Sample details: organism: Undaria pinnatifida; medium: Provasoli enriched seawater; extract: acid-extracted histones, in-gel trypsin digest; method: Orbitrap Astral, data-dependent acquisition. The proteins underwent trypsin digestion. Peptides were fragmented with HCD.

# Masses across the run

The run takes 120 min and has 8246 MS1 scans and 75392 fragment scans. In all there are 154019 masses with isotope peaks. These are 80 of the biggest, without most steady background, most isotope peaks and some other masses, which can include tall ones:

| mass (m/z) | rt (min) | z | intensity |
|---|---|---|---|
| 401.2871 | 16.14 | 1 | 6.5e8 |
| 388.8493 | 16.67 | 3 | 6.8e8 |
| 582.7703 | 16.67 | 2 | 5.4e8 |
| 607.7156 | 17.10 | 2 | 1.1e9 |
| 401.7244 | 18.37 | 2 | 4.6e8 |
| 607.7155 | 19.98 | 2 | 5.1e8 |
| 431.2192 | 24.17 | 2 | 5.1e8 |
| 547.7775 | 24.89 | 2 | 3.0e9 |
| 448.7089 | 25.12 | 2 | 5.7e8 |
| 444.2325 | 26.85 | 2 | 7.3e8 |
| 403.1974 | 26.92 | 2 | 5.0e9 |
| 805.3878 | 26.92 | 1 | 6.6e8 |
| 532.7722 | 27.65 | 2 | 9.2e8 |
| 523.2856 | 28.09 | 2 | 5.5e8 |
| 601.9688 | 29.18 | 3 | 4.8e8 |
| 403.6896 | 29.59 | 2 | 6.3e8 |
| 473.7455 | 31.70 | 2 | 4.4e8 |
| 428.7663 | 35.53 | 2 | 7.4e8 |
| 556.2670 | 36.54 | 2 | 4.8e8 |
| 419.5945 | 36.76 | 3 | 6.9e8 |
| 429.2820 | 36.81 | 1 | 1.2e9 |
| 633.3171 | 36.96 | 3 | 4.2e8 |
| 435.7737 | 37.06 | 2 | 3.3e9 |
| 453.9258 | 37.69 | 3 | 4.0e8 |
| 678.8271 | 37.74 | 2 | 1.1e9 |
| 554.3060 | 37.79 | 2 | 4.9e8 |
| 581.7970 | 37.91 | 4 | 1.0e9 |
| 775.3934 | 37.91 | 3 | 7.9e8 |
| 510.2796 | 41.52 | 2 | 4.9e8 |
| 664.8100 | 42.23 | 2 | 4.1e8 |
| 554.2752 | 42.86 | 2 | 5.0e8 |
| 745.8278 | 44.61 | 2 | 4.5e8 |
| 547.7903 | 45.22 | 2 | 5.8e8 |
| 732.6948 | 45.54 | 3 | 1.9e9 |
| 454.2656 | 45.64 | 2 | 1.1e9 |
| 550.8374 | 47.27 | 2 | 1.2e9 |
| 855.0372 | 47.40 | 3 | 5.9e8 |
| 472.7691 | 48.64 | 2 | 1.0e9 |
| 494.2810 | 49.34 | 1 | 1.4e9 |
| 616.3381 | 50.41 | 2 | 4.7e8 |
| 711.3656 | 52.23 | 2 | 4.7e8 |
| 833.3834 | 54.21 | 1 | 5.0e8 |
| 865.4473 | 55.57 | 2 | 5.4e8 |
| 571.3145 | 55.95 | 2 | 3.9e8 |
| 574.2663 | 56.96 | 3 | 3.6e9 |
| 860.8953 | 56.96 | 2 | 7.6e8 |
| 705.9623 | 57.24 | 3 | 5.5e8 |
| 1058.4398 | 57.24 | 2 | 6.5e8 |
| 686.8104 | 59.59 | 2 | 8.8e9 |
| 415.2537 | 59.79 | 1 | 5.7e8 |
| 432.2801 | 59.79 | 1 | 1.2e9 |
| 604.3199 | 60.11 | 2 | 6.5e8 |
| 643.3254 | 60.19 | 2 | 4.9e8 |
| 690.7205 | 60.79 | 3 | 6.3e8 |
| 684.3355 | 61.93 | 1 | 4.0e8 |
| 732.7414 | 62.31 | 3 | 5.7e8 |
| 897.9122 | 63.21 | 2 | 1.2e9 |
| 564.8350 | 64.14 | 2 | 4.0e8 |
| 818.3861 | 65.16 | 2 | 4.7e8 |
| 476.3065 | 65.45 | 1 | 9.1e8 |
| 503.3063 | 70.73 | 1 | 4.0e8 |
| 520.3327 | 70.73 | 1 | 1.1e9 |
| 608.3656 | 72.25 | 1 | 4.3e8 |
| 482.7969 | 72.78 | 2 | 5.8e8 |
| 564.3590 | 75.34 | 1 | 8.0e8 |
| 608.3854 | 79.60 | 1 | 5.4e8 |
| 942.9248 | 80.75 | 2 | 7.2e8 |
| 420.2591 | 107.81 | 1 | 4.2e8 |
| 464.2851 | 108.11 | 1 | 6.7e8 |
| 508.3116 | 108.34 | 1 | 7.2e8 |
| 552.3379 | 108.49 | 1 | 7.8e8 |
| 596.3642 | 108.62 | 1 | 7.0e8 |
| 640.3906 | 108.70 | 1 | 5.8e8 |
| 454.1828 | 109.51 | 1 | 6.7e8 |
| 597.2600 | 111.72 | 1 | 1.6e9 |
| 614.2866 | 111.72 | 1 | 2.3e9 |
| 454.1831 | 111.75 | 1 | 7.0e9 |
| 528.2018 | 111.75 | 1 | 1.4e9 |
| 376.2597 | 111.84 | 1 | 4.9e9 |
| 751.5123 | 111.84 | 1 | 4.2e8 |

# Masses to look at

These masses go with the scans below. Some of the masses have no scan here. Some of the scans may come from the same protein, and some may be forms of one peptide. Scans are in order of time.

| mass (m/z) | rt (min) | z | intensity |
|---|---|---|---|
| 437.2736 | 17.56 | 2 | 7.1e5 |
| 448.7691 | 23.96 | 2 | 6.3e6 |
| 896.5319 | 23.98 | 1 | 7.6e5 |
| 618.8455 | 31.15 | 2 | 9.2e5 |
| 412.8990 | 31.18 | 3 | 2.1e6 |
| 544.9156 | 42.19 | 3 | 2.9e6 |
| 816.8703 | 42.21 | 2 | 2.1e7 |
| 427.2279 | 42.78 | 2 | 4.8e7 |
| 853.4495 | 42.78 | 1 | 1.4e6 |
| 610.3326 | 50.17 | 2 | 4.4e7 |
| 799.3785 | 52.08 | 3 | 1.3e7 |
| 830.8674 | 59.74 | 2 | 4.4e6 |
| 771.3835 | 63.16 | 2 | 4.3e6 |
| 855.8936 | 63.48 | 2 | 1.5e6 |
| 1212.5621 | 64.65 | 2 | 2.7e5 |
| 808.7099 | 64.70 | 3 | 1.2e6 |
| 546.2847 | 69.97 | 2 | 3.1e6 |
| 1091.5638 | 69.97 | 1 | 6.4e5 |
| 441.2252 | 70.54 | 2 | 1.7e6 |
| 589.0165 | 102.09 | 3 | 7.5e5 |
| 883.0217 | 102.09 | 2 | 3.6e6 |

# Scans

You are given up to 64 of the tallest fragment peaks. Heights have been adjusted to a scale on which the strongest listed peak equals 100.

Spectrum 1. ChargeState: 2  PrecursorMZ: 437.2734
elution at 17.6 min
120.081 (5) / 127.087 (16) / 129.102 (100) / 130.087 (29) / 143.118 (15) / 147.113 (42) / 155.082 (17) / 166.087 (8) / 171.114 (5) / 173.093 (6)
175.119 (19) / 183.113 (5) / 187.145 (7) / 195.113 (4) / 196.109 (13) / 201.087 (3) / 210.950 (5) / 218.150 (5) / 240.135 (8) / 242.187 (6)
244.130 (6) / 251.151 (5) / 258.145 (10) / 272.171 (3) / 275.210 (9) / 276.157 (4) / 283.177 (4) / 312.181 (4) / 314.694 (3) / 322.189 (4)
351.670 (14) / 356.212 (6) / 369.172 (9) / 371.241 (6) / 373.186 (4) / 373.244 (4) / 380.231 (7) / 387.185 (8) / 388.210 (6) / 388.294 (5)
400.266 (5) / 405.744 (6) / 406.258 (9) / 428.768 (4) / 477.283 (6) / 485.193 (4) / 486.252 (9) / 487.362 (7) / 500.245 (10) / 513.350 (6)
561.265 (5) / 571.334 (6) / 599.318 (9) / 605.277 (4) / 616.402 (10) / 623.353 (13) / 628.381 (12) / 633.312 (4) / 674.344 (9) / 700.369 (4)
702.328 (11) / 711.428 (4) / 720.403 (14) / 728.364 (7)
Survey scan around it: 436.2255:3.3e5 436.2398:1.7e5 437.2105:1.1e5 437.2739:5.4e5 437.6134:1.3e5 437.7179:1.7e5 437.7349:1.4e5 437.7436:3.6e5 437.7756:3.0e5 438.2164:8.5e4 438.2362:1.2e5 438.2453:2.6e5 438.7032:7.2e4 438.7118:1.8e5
Potential peptides:
1. (fo)-TKEVLKK (confidence 0.85)
Peaks accounted for:
147.113	y1+
275.210	y2+
388.294	y3+
487.362	y4+
616.402	y5+
258.145	b2+
387.185	b3+
486.252	b4+
129.102	y1-H2O+
130.087	y1-NH3+
240.135	b2-H2O+
369.172	b3-H2O+
428.768	prec-NH3++

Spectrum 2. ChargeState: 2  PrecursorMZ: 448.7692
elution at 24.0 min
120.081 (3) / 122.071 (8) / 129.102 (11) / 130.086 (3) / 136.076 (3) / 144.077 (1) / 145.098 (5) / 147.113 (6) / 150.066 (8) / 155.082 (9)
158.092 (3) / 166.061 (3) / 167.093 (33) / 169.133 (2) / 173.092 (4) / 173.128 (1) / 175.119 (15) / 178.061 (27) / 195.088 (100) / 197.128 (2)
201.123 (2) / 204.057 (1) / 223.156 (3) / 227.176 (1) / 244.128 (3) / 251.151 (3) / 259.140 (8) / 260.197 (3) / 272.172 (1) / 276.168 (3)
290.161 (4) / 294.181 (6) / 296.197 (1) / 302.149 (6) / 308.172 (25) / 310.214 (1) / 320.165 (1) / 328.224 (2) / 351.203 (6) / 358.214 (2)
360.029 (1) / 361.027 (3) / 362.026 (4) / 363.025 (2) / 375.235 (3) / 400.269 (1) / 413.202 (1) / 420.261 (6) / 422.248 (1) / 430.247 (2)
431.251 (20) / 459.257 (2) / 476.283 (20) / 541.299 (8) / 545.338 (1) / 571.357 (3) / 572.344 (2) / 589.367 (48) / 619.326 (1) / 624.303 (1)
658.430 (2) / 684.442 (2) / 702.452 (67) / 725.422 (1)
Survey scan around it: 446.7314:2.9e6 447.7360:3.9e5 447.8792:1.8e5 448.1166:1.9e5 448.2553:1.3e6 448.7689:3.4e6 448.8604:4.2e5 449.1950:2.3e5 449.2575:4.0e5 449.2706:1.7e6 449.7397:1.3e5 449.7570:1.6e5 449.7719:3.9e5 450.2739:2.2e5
Potential peptides:
1. GHLLTVTR (confidence 0.99)
Peaks accounted for:
175.119	y1+
276.168	y2+
375.235	y3+
476.283	y4+
589.367	y5+
702.452	y6+
420.261	y7++
195.088	b2+
308.172	b3+
158.092	y1-NH3+
259.140	y2-NH3+
459.257	y4-NH3+
571.357	y5-H2O+
572.344	y5-NH3+
684.442	y6-H2O+
290.161	b3-H2O+
167.093	a2+
173.128	internal TV-CO
201.123	internal TV
223.156	internal HL-CO
227.176	internal LL
251.151	internal HL
310.214	internal LLT-H2O
328.224	internal LLT

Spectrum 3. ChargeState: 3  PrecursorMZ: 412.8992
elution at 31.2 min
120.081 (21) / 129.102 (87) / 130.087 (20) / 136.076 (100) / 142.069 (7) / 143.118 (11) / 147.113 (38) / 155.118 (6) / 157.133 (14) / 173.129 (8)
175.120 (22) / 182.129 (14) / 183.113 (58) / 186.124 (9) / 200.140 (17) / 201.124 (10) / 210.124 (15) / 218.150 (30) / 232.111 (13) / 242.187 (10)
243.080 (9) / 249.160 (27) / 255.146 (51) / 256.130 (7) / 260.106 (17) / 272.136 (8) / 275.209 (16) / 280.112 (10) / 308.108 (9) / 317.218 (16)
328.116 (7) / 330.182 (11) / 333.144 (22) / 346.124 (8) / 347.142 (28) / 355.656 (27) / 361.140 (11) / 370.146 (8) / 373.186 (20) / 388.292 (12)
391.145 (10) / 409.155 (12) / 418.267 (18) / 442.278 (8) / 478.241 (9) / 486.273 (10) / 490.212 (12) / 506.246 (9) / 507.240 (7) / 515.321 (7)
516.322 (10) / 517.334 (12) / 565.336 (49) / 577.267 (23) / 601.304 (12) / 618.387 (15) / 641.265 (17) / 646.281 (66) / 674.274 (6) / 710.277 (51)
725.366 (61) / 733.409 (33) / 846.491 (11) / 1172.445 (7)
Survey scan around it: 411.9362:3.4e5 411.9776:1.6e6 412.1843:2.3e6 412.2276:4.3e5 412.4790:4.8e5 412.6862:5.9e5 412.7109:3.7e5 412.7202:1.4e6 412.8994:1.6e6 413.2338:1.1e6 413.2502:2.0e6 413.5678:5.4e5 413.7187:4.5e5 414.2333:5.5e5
Potential peptides:
1. QVYLDTEIKK (confidence 0.99)
Peaks accounted for:
147.113	y1+
275.209	y2+
388.292	y3+
517.334	y4+
618.387	y5+
733.409	y6+
846.491	y7+
129.102	y1-H2O+
130.087	y1-NH3+
210.124	b2-H2O+
373.186	b3-H2O+
486.273	b4-H2O+
601.304	b5-H2O+
200.140	a2+
328.116	internal DTE-H2O
346.124	internal DTE
136.076	Imm-Y

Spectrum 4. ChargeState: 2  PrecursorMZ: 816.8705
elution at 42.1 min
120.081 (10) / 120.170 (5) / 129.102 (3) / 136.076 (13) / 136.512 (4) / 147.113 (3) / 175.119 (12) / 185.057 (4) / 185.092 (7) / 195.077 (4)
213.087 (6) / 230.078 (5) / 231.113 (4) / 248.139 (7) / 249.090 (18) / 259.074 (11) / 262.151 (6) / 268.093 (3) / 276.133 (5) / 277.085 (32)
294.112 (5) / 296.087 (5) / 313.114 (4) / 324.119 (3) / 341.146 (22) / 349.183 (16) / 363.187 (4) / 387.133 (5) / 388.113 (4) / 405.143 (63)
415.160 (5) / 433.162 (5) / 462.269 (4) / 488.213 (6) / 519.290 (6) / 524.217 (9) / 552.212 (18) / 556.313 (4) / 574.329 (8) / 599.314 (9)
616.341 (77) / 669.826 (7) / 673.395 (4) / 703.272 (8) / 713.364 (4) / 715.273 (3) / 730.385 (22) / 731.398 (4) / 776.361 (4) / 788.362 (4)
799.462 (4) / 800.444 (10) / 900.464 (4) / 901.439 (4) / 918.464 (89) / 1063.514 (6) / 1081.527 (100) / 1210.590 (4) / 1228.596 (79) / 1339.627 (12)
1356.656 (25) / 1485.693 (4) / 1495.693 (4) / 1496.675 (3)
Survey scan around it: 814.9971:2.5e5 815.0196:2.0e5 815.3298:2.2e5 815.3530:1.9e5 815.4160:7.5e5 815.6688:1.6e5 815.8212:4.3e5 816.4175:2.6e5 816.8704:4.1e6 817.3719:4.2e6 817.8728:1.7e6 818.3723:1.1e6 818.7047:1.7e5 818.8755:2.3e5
Potential peptides:
1. M(ox)EQFYTSNPGLSSR (confidence 0.99)
Peaks accounted for:
175.119	y1+
262.151	y2+
349.183	y3+
462.269	y4+
519.290	y5+
616.341	y6+
730.385	y7+
918.464	y9+
1081.527	y10+
1228.596	y11+
1356.656	y12+
1485.693	y13+
277.085	b2+
405.143	b3+
552.212	b4+
715.273	b5+
599.314	y6-NH3+
713.364	y7-NH3+
901.439	y9-NH3+
1063.514	y10-H2O+
1210.590	y11-H2O+
1339.627	y12-NH3+
669.826	y12-H2O++
213.087	b2-CH4SO+
259.074	b2-H2O+
341.146	b3-CH4SO+
387.133	b3-H2O+
388.113	b3-NH3+
488.213	b4-CH4SO+
249.090	a2+
524.217	a4+
248.139	internal QF-CO
276.133	internal QF
120.081	Imm-F
136.076	Imm-Y

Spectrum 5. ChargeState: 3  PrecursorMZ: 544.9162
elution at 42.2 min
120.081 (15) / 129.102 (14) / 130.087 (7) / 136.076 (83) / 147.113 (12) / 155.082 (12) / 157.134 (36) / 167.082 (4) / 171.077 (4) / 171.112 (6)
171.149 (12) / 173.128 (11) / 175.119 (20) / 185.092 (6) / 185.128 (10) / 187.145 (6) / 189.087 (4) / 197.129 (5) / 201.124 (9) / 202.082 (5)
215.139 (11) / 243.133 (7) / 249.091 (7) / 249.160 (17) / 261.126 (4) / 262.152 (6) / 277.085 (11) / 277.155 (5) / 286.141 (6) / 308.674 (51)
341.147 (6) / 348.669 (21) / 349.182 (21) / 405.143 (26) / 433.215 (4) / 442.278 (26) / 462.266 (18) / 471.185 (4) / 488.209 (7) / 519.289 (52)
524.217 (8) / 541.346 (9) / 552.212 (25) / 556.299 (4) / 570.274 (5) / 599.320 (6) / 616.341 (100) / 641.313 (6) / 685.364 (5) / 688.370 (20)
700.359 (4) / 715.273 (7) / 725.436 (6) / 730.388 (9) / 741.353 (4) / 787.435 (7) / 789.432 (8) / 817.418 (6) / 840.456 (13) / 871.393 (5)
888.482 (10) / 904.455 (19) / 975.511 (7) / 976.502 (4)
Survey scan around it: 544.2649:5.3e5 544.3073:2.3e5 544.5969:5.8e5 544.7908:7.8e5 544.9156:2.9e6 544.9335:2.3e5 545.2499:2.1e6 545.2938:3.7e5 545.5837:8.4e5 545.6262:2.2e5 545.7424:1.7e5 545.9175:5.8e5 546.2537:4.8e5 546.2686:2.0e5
Same neutral mass as scan 4, in a different charge state and at about the same time. The peaks in common include that scan's b5+, y1+, y2+, y3+, y4+, y5+, y6+ and y7+.
Potential peptides:
1. M(ox)EQFYTSNPGLSSR (confidence 0.99)
Peaks accounted for:
175.119	y1+
262.152	y2+
349.182	y3+
462.266	y4+
519.289	y5+
616.341	y6+
308.674	y6++
730.388	y7+
817.418	y8+
277.085	b2+
405.143	b3+
552.212	b4+
715.273	b5+
599.320	y6-NH3+
341.147	b3-CH4SO+
249.091	a2+
524.217	a4+
155.082	internal PG
171.077	internal TS-H2O
171.112	internal GL
173.128	internal LS-CO
189.087	internal TS
201.124	internal LS
202.082	internal SN
120.081	Imm-F
136.076	Imm-Y

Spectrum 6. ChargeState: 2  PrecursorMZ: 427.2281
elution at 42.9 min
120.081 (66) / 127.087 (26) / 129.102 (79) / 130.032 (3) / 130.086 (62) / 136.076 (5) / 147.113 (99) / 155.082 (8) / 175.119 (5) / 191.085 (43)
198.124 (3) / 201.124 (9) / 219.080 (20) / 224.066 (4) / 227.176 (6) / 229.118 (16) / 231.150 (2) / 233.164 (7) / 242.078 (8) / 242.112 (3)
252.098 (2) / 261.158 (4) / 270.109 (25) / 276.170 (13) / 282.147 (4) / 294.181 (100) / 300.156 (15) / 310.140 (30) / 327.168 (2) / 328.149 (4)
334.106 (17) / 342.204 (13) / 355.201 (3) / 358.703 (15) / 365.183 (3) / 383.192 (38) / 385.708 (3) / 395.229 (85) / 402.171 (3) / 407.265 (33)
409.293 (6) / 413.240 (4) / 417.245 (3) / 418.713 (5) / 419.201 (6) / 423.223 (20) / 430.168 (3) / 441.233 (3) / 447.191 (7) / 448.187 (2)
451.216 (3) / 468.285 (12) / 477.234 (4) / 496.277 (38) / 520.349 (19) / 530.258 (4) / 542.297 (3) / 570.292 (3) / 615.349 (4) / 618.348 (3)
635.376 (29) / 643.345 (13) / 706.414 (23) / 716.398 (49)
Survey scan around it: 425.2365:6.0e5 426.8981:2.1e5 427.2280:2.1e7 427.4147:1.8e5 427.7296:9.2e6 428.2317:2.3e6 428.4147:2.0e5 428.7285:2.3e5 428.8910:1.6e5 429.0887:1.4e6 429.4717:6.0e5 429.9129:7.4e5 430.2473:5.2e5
Potential peptides:
1. M(ox)ADILFK (confidence 0.99)
Peaks accounted for:
147.113	y1+
294.181	y2+
407.265	y3+
520.349	y4+
635.376	y5+
706.414	y6+
219.080	b2+
334.106	b3+
447.191	b4+
129.102	y1-H2O+
130.086	y1-NH3+
276.170	y2-H2O+
618.348	y5-NH3+
155.082	b2-CH4SO+
270.109	b3-CH4SO+
383.192	b4-CH4SO+
496.277	b5-CH4SO+
643.345	b6-CH4SO+
191.085	a2+
395.229	prec-CH4SO++
418.713	prec-NH3++
201.124	internal DI-CO
227.176	internal IL
229.118	internal DI
233.164	internal LF-CO
261.158	internal LF
300.156	internal ADI
342.204	internal DIL
413.240	internal ADIL
120.081	Imm-F

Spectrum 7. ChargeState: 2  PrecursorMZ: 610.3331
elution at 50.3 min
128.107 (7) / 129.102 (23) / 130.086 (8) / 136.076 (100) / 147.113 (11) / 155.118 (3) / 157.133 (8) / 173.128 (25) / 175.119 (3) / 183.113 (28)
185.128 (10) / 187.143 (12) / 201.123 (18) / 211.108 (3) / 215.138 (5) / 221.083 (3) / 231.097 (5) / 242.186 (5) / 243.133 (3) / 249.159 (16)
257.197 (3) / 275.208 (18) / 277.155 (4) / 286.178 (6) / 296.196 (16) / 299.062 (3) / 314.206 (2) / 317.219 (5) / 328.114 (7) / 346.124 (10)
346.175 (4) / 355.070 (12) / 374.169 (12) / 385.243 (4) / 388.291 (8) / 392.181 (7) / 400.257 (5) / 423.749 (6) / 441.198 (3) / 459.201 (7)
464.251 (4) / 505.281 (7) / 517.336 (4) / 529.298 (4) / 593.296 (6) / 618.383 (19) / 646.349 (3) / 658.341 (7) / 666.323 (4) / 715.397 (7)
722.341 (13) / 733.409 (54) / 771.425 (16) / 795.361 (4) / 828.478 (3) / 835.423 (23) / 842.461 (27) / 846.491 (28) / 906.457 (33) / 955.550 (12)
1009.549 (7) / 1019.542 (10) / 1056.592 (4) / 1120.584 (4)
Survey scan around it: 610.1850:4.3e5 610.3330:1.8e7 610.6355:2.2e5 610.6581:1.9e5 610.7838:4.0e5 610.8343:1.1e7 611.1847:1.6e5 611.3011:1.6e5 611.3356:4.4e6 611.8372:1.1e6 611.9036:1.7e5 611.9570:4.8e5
Against scan 3, the neutral mass is about 17.02 Da lighter. Recurring here: scan 3's y1+, y2+, y3+, y4+, y5+, y6+ and y7+.
Potential peptides:
1. (pyro)-QVYLDTEIKK (confidence 0.99)
Peaks accounted for:
147.113	y1+
275.208	y2+
388.291	y3+
517.336	y4+
618.383	y5+
733.409	y6+
846.491	y7+
423.749	y7++
1009.549	y8+
505.281	y8++
211.108	b2+
374.169	b3+
129.102	y1-H2O+
130.086	y1-NH3+
257.197	y2-H2O+
715.397	y6-H2O+
828.478	y7-H2O+
183.113	a2+
346.175	a3+
215.138	internal EI-CO
231.097	internal TE
242.186	internal IK
243.133	internal EI
249.159	internal YL-CO
277.155	internal YL
328.114	internal DTE-H2O
346.124	internal DTE
392.181	internal YLD
136.076	Imm-Y

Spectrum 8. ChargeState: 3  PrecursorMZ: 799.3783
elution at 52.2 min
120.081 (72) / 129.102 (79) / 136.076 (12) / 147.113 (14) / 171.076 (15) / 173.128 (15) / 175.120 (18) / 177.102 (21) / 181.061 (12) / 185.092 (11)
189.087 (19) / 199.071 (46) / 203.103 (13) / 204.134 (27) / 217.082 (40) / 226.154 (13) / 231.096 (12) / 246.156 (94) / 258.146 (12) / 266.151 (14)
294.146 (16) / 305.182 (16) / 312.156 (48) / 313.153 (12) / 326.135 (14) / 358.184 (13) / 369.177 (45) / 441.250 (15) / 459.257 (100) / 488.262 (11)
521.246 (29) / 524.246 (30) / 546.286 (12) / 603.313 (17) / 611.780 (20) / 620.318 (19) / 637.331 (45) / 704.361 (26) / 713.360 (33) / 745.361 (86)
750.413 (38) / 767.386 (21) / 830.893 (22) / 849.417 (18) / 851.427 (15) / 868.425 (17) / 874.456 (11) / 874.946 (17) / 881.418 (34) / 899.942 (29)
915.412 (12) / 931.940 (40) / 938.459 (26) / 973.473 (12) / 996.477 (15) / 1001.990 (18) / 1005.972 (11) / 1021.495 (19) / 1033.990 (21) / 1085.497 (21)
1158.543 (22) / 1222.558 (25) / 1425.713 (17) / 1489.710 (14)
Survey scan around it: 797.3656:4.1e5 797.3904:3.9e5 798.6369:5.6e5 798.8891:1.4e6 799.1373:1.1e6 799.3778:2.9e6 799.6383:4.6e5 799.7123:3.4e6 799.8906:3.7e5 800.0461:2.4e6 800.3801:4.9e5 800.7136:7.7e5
Potential peptides:
1. ESLGFTTGNPGLHM(ox)SFTGSPGTGK (confidence 0.99)
Peaks accounted for:
147.113	y1+
204.134	y2+
305.182	y3+
459.257	y5+
546.286	y6+
603.313	y7+
704.361	y8+
851.427	y9+
938.459	y10+
1085.497	y11+
1222.558	y12+
611.780	y12++
1489.710	y15+
745.361	y15++
830.893	y17++
881.418	y18++
931.940	y19++
1033.990	y21++
217.082	b2+
129.102	y1-H2O+
441.250	y5-H2O+
1021.495	y11-CH4SO+
1425.713	y15-CH4SO+
713.360	y15-CH4SO++
849.417	y18-CH4SO++
899.942	y19-CH4SO++
996.477	y20-H2O++
1001.990	y21-CH4SO++
199.071	b2-H2O+
312.156	b3-H2O+
369.177	b4-H2O+
189.087	a2+
185.092	internal SP
203.103	internal TT
258.146	internal SLG
313.153	internal PGTG
120.081	Imm-F

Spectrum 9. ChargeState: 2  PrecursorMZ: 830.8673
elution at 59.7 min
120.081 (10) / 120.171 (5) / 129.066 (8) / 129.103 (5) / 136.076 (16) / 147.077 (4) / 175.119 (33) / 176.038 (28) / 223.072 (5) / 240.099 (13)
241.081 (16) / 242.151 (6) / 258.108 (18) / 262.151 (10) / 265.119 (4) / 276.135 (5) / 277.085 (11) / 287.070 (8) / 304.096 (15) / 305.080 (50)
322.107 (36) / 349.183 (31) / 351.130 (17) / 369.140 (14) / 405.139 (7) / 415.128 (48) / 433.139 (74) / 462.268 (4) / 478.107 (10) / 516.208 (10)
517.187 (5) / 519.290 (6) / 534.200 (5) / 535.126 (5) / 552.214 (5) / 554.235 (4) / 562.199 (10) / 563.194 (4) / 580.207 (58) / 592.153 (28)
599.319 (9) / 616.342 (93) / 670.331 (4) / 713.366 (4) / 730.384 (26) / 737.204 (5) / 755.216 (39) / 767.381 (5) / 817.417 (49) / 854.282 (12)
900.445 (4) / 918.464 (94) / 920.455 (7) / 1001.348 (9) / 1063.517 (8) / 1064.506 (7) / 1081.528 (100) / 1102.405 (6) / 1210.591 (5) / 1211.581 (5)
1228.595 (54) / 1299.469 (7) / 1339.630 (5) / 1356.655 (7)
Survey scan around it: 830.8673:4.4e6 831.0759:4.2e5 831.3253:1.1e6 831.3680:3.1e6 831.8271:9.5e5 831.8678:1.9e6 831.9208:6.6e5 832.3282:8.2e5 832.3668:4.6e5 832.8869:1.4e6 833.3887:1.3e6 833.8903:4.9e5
Relative to scan 5, the neutral mass is about 27.99 Da heavier. Recurring here: that scan's y1+, y2+, y3+, y4+, y5+, y6+, y7+ and y8+. Moved by the same mass: scan 5's b2+ to 305.080, b3+ to 433.139, b4+ to 580.207.
Potential peptides:
1. (fo)-M(ox)EQFYTSNPGLSSR (confidence 0.90)
Peaks accounted for:
175.119	y1+
262.151	y2+
349.183	y3+
462.268	y4+
519.290	y5+
616.342	y6+
730.384	y7+
817.417	y8+
918.464	y9+
1081.528	y10+
1228.595	y11+
1356.655	y12+
176.038	b1+
305.080	b2+
433.139	b3+
580.207	b4+
599.319	y6-NH3+
900.445	y9-H2O+
1063.517	y10-H2O+
1064.506	y10-NH3+
1210.591	y11-H2O+
1211.581	y11-NH3+
1339.630	y12-NH3+
241.081	b2-CH4SO+
287.070	b2-H2O+
369.140	b3-CH4SO+
415.128	b3-H2O+
516.208	b4-CH4SO+
562.199	b4-H2O+
277.085	a2+
552.214	a4+
240.099	internal EQ-H2O
258.108	internal EQ
265.119	internal YT
276.135	internal QF
120.081	Imm-F
136.076	Imm-Y

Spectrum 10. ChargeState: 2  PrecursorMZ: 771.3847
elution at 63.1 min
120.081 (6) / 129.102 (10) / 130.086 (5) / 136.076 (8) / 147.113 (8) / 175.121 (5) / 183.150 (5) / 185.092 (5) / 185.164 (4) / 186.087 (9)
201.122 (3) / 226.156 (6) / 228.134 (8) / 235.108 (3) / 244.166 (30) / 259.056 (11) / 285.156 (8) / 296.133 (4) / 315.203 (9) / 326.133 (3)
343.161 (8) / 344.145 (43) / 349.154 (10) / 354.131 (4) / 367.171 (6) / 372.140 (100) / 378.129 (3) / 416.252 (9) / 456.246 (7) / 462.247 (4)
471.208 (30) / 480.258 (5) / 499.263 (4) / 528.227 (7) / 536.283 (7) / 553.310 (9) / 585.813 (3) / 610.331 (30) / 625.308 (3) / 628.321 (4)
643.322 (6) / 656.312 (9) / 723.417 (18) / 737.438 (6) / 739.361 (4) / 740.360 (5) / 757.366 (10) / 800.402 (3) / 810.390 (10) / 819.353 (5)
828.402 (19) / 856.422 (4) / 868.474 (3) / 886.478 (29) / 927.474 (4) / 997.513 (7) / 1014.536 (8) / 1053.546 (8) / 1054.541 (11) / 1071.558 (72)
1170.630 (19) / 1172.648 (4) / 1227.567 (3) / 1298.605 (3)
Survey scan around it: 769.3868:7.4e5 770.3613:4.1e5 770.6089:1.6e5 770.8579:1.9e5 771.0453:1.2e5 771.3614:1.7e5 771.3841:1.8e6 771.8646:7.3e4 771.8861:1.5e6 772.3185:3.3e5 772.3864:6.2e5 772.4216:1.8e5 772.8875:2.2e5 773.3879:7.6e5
Potential peptides:
1. (fo)-DDLVGQYIGHTAPK (confidence 0.85)
Peaks accounted for:
147.113	y1+
244.166	y2+
315.203	y3+
416.252	y4+
553.310	y5+
610.331	y6+
723.417	y7+
886.478	y8+
1014.536	y9+
1071.558	y10+
536.283	y10++
1170.630	y11+
585.813	y11++
259.056	b2+
372.140	b3+
471.208	b4+
528.227	b5+
819.353	b7+
1227.567	b11+
1298.605	b12+
129.102	y1-H2O+
130.086	y1-NH3+
226.156	y2-H2O+
868.474	y8-H2O+
997.513	y9-NH3+
499.263	y9-NH3++
1053.546	y10-H2O+
1054.541	y10-NH3+
354.131	b3-H2O+
344.145	a3+
186.087	internal GQ
285.156	internal VGQ
296.133	internal GHT
367.171	internal GHTA
136.076	Imm-Y

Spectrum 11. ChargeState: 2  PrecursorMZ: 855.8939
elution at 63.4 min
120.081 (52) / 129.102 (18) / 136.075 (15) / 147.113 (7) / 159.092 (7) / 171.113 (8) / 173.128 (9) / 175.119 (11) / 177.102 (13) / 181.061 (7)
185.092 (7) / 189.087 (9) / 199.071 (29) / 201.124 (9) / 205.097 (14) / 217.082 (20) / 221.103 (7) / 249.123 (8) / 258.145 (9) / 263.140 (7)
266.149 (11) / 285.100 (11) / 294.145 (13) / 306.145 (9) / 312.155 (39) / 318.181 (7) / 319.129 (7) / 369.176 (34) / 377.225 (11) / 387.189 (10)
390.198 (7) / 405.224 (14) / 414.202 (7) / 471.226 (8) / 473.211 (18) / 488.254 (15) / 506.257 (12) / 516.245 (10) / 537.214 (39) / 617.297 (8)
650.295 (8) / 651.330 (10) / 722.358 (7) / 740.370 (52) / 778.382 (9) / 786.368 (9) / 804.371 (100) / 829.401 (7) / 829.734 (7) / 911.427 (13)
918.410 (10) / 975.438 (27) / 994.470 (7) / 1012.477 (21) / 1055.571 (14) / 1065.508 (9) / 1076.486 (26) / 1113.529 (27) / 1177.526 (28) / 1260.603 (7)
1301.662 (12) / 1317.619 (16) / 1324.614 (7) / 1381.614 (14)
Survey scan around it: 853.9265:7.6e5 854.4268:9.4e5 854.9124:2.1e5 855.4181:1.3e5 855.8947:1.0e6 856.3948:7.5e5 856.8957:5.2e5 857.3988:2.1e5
Relative to scan 8, the neutral mass is about 685.34 Da lighter. The peaks in common include that scan's b2+. Moved by the same mass: scan 8's y12+ to 537.214 (y4+ here), y15+ to 804.371 (y7+ here).
Potential peptides:
1. ESLGFTTGNPGLHM(ox)SF (confidence 0.99)
Peaks accounted for:
537.214	y4+
650.295	y5+
804.371	y7+
918.410	y8+
975.438	y9+
1076.486	y10+
1177.526	y11+
1324.614	y12+
1381.614	y13+
217.082	b2+
387.189	b4+
473.211	y4-CH4SO+
740.370	y7-CH4SO+
786.368	y7-H2O+
1113.529	y11-CH4SO+
1260.603	y12-CH4SO+
1317.619	y13-CH4SO+
199.071	b2-H2O+
312.155	b3-H2O+
369.176	b4-H2O+
516.245	b5-H2O+
617.297	b6-H2O+
189.087	a2+
171.113	internal LG
173.128	internal SL-CO
177.102	internal GF-CO
201.124	internal SL
205.097	internal GF
249.123	internal FT
258.145	internal SLG
285.100	internal HM(ox)
306.145	internal GFT
318.181	internal LGF
405.224	internal PGLH
120.081	Imm-F

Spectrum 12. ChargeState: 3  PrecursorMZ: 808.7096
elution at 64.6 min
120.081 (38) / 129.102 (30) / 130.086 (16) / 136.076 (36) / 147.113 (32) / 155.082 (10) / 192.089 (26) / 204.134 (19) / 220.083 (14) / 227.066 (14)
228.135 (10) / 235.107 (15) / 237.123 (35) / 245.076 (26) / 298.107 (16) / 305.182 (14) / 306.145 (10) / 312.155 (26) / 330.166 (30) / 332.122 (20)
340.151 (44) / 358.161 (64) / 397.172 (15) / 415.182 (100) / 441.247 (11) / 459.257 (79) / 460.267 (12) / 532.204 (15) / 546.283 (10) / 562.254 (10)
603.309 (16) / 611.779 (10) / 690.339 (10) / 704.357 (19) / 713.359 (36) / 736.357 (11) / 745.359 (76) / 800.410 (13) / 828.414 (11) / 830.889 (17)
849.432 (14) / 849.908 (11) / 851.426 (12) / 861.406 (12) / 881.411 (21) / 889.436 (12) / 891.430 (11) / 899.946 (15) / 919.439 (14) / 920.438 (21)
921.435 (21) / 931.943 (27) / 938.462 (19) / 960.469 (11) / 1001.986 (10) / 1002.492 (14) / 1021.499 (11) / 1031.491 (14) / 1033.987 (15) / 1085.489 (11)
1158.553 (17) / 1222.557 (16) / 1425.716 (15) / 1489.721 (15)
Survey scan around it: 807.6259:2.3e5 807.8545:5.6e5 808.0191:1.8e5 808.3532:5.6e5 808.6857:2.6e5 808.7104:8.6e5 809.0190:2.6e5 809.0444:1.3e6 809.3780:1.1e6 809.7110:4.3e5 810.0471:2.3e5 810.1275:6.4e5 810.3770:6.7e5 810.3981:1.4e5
Compared with scan 8, the neutral mass is about 27.99 Da heavier. Shared peaks include scan 8's y12+, y12++, y15+, y15++, y17++, y18++, y19++ and y21++. Moved by the same mass: that scan's b2+ to 245.076.
Potential peptides:
1. (fo)-ESLGFTTGNPGLHM(ox)SFTGSPGTGK (confidence 0.90)
Peaks accounted for:
147.113	y1+
204.134	y2+
305.182	y3+
459.257	y5+
546.283	y6+
603.309	y7+
704.357	y8+
851.426	y9+
938.462	y10+
1085.489	y11+
1222.557	y12+
611.779	y12++
1489.721	y15+
745.359	y15++
830.889	y17++
881.411	y18++
931.943	y19++
1033.987	y21++
245.076	b2+
358.161	b3+
415.182	b4+
562.254	b5+
129.102	y1-H2O+
130.086	y1-NH3+
441.247	y5-H2O+
920.438	y10-H2O+
921.435	y10-NH3+
1021.499	y11-CH4SO+
1158.553	y12-CH4SO+
1425.716	y15-CH4SO+
713.359	y15-CH4SO++
736.357	y15-H2O++
899.946	y19-CH4SO++
1001.986	y21-CH4SO++
227.066	b2-H2O+
340.151	b3-H2O+
397.172	b4-H2O+
330.166	a3+
155.082	internal PG
235.107	internal SF
306.145	internal GFT
120.081	Imm-F
1002.492	y21-CH4SO++ M+1

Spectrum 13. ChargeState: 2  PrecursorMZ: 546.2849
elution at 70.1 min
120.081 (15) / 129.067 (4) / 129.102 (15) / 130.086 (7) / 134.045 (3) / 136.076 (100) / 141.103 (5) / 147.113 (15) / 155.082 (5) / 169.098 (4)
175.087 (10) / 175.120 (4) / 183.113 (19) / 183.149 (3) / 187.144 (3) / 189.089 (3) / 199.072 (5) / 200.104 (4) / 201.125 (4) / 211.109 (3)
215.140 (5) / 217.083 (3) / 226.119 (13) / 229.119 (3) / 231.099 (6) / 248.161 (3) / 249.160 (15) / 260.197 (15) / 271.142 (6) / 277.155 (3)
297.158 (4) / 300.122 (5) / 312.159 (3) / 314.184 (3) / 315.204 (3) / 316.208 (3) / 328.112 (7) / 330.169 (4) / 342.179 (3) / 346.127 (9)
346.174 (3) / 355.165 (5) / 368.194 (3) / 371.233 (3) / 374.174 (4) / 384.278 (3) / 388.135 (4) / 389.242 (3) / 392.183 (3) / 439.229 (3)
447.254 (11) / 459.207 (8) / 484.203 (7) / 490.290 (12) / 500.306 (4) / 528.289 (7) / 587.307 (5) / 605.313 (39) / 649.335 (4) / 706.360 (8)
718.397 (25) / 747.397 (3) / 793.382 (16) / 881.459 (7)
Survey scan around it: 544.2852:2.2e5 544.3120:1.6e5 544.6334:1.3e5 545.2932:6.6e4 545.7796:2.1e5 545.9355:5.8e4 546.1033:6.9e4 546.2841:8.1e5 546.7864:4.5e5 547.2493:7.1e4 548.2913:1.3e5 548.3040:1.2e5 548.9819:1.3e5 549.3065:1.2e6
Against scan 7, this peptide measures about 128.10 Da lighter. Shared peaks include that scan's b2+, b3+ and y1+. Shifted by that mass: that scan's y3+ to 260.197 (y2+ here), y4+ to 389.242 (y3+ here), y5+ to 490.290 (y4+ here), y6+ to 605.313 (y5+ here), y7+ to 718.397 (y6+ here).
Potential peptides:
1. (pyro)-QVYLDTEIK (confidence 0.99)
Peaks accounted for:
147.113	y1+
260.197	y2+
389.242	y3+
490.290	y4+
605.313	y5+
718.397	y6+
881.459	y7+
211.109	b2+
374.174	b3+
129.102	y1-H2O+
130.086	y1-NH3+
371.233	y3-H2O+
587.307	y5-H2O+
183.113	a2+
346.174	a3+
189.089	internal DT-CO
199.072	internal DT-H2O
201.125	internal LD-CO
217.083	internal DT
229.119	internal LD
231.099	internal TE
249.160	internal YL-CO
277.155	internal YL
312.159	internal LDT-H2O
328.112	internal DTE-H2O
330.169	internal LDT
346.127	internal DTE
392.183	internal YLD
459.207	internal LDTE
136.076	Imm-Y

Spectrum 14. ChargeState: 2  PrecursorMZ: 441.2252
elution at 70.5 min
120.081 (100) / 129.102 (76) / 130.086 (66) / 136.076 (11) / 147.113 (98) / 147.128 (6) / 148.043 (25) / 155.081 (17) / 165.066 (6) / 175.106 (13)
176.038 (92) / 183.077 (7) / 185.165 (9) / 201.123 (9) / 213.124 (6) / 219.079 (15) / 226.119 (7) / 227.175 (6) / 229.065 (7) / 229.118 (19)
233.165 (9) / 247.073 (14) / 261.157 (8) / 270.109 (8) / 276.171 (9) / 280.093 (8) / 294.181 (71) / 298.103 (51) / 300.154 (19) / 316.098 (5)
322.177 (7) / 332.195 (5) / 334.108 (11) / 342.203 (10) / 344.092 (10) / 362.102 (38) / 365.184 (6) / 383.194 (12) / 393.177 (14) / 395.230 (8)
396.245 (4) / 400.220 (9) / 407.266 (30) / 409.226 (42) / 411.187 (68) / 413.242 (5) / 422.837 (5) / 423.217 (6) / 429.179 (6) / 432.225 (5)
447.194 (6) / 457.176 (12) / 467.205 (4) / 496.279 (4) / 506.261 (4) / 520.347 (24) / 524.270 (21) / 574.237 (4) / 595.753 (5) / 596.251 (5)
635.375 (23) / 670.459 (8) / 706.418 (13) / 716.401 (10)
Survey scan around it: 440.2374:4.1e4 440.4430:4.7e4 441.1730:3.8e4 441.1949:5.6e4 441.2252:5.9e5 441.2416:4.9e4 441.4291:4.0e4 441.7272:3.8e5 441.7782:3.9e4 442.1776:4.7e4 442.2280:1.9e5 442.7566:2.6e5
Relative to scan 6, the neutral mass is about 27.99 Da heavier. Recurring here: scan 6's y1+, y2+, y3+, y4+, y5+ and y6+. Shifted by that mass: scan 6's b2+ to 247.073, b3+ to 362.102.
Potential peptides:
1. (fo)-M(ox)ADILFK (confidence 0.90)
Peaks accounted for:
147.113	y1+
294.181	y2+
407.266	y3+
520.347	y4+
635.375	y5+
706.418	y6+
176.038	b1+
247.073	b2+
362.102	b3+
129.102	y1-H2O+
130.086	y1-NH3+
276.171	y2-H2O+
183.077	b2-CH4SO+
229.065	b2-H2O+
298.103	b3-CH4SO+
344.092	b3-H2O+
411.187	b4-CH4SO+
457.176	b4-H2O+
524.270	b5-CH4SO+
148.043	a1+
219.079	a2+
334.108	a3+
409.226	prec-CH4SO++
432.225	prec-H2O++
201.123	internal DI-CO
227.175	internal IL
229.118	internal DI
300.154	internal ADI
342.203	internal DIL
413.242	internal ADIL
120.081	Imm-F

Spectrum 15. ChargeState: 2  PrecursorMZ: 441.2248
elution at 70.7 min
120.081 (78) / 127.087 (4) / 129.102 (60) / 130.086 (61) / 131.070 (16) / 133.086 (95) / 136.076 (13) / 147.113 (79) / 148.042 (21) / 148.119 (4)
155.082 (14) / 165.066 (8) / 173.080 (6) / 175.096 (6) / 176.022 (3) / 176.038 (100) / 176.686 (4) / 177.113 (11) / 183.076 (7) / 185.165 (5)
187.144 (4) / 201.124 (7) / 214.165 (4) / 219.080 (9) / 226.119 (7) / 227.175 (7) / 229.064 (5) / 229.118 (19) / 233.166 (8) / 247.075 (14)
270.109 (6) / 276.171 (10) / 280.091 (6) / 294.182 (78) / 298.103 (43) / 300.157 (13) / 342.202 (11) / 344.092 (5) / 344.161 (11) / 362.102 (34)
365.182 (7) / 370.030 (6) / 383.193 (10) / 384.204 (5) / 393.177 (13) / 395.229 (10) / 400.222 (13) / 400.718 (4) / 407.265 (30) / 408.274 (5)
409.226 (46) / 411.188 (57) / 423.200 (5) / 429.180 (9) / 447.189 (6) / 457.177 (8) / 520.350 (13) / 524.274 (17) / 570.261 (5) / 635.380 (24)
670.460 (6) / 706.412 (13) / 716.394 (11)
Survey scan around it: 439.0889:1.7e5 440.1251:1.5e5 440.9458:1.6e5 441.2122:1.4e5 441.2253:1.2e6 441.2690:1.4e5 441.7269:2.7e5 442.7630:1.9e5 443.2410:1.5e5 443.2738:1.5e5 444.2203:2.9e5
The same precursor as scan 14 and at about the same time. The peaks in common include that scan's b2+, b3+, y1+, y2+, y3+, y4+, y5+ and y6+.
Potential peptides:
1. (fo)-M(ox)ADILFK (confidence 0.90)
Peaks accounted for:
147.113	y1+
294.182	y2+
407.265	y3+
520.350	y4+
635.380	y5+
706.412	y6+
176.038	b1+
247.075	b2+
362.102	b3+
129.102	y1-H2O+
130.086	y1-NH3+
276.171	y2-H2O+
183.076	b2-CH4SO+
229.064	b2-H2O+
298.103	b3-CH4SO+
344.092	b3-H2O+
411.188	b4-CH4SO+
457.177	b4-H2O+
524.274	b5-CH4SO+
570.261	b5-H2O+
148.042	a1+
219.080	a2+
409.226	prec-CH4SO++
201.124	internal DI-CO
227.175	internal IL
229.118	internal DI
300.157	internal ADI
342.202	internal DIL
120.081	Imm-F

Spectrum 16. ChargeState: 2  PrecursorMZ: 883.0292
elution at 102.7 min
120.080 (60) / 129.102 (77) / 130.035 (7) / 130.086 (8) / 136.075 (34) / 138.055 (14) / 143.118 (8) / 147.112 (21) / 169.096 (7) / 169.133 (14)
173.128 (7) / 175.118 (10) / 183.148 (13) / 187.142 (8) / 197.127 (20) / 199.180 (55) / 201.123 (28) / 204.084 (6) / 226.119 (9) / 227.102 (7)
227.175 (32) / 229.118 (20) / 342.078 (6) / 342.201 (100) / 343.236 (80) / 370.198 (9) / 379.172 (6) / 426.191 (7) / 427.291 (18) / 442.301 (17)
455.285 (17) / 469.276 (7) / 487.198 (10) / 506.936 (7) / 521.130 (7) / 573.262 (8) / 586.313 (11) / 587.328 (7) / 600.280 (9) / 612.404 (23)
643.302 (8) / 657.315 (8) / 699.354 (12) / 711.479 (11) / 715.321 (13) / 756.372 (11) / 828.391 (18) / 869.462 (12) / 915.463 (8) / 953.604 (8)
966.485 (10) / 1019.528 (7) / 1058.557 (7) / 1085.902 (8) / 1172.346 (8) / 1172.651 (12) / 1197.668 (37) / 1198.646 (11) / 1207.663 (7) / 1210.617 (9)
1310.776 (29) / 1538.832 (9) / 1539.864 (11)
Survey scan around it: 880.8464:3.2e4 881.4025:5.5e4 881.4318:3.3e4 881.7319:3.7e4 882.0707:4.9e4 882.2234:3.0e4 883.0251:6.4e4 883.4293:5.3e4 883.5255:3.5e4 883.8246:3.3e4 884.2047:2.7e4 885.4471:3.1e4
Potential peptides:
1. IIDILDEELVGLVPVK (confidence 0.90)
Peaks accounted for:
147.112	y1+
343.236	y3+
442.301	y4+
612.404	y6+
711.479	y7+
953.604	y9+
1197.668	y11+
227.175	b2+
342.201	b3+
455.285	b4+
129.102	y1-H2O+
130.086	y1-NH3+
199.180	a2+
427.291	a4+
169.133	internal VP-CO
197.127	internal VP
201.123	internal ID-CO
229.118	internal ID

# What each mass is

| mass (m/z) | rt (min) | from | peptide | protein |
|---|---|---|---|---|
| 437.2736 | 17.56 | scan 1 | (fo)-TKEVLKK | cbbX |
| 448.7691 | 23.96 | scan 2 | GHLLTVTR | cbbX |
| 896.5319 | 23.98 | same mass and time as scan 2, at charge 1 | GHLLTVTR | cbbX |
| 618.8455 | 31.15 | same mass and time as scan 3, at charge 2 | QVYLDTEIKK | cbbX |
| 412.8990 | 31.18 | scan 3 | QVYLDTEIKK | cbbX |
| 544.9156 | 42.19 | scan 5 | M(ox)EQFYTSNPGLSSR | cbbX |
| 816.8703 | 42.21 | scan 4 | M(ox)EQFYTSNPGLSSR | cbbX |
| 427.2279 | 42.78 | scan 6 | M(ox)ADILFK | cbbX |
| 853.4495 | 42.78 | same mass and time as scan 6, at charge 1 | M(ox)ADILFK | cbbX |
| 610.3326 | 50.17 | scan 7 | (pyro)-QVYLDTEIKK | cbbX |
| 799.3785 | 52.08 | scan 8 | ESLGFTTGNPGLHM(ox)SFTGSPGTGK | cbbX |
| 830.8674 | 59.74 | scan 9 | (fo)-M(ox)EQFYTSNPGLSSR | cbbX |
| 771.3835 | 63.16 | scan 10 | (fo)-DDLVGQYIGHTAPK | cbbX |
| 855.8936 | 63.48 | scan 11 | ESLGFTTGNPGLHM(ox)SF | cbbX |
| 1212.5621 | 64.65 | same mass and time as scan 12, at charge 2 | (fo)-ESLGFTTGNPGLHM(ox)SFTGSPGTGK | cbbX |
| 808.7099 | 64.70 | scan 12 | (fo)-ESLGFTTGNPGLHM(ox)SFTGSPGTGK | cbbX |
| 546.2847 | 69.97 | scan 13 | (pyro)-QVYLDTEIK | cbbX |
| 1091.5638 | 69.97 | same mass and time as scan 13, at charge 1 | (pyro)-QVYLDTEIK | cbbX |
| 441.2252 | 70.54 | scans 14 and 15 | (fo)-M(ox)ADILFK | cbbX |
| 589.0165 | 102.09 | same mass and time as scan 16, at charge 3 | IIDILDEELVGLVPVK | cbbX |
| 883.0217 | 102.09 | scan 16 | IIDILDEELVGLVPVK | cbbX |

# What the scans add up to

- Scans 1, 2, 3, 4, 5, 6, 7, 8, 9, 10, 11, 12, 13, 14, 15 and 16: 10 peptides of Conserved protein CbbX (cbbX, A0A6B7IL28, Scytosiphon promiscuus). These scans cover residues 22-47, 64-87, 94-100, 107-135 and 188-201 of its 303 residues.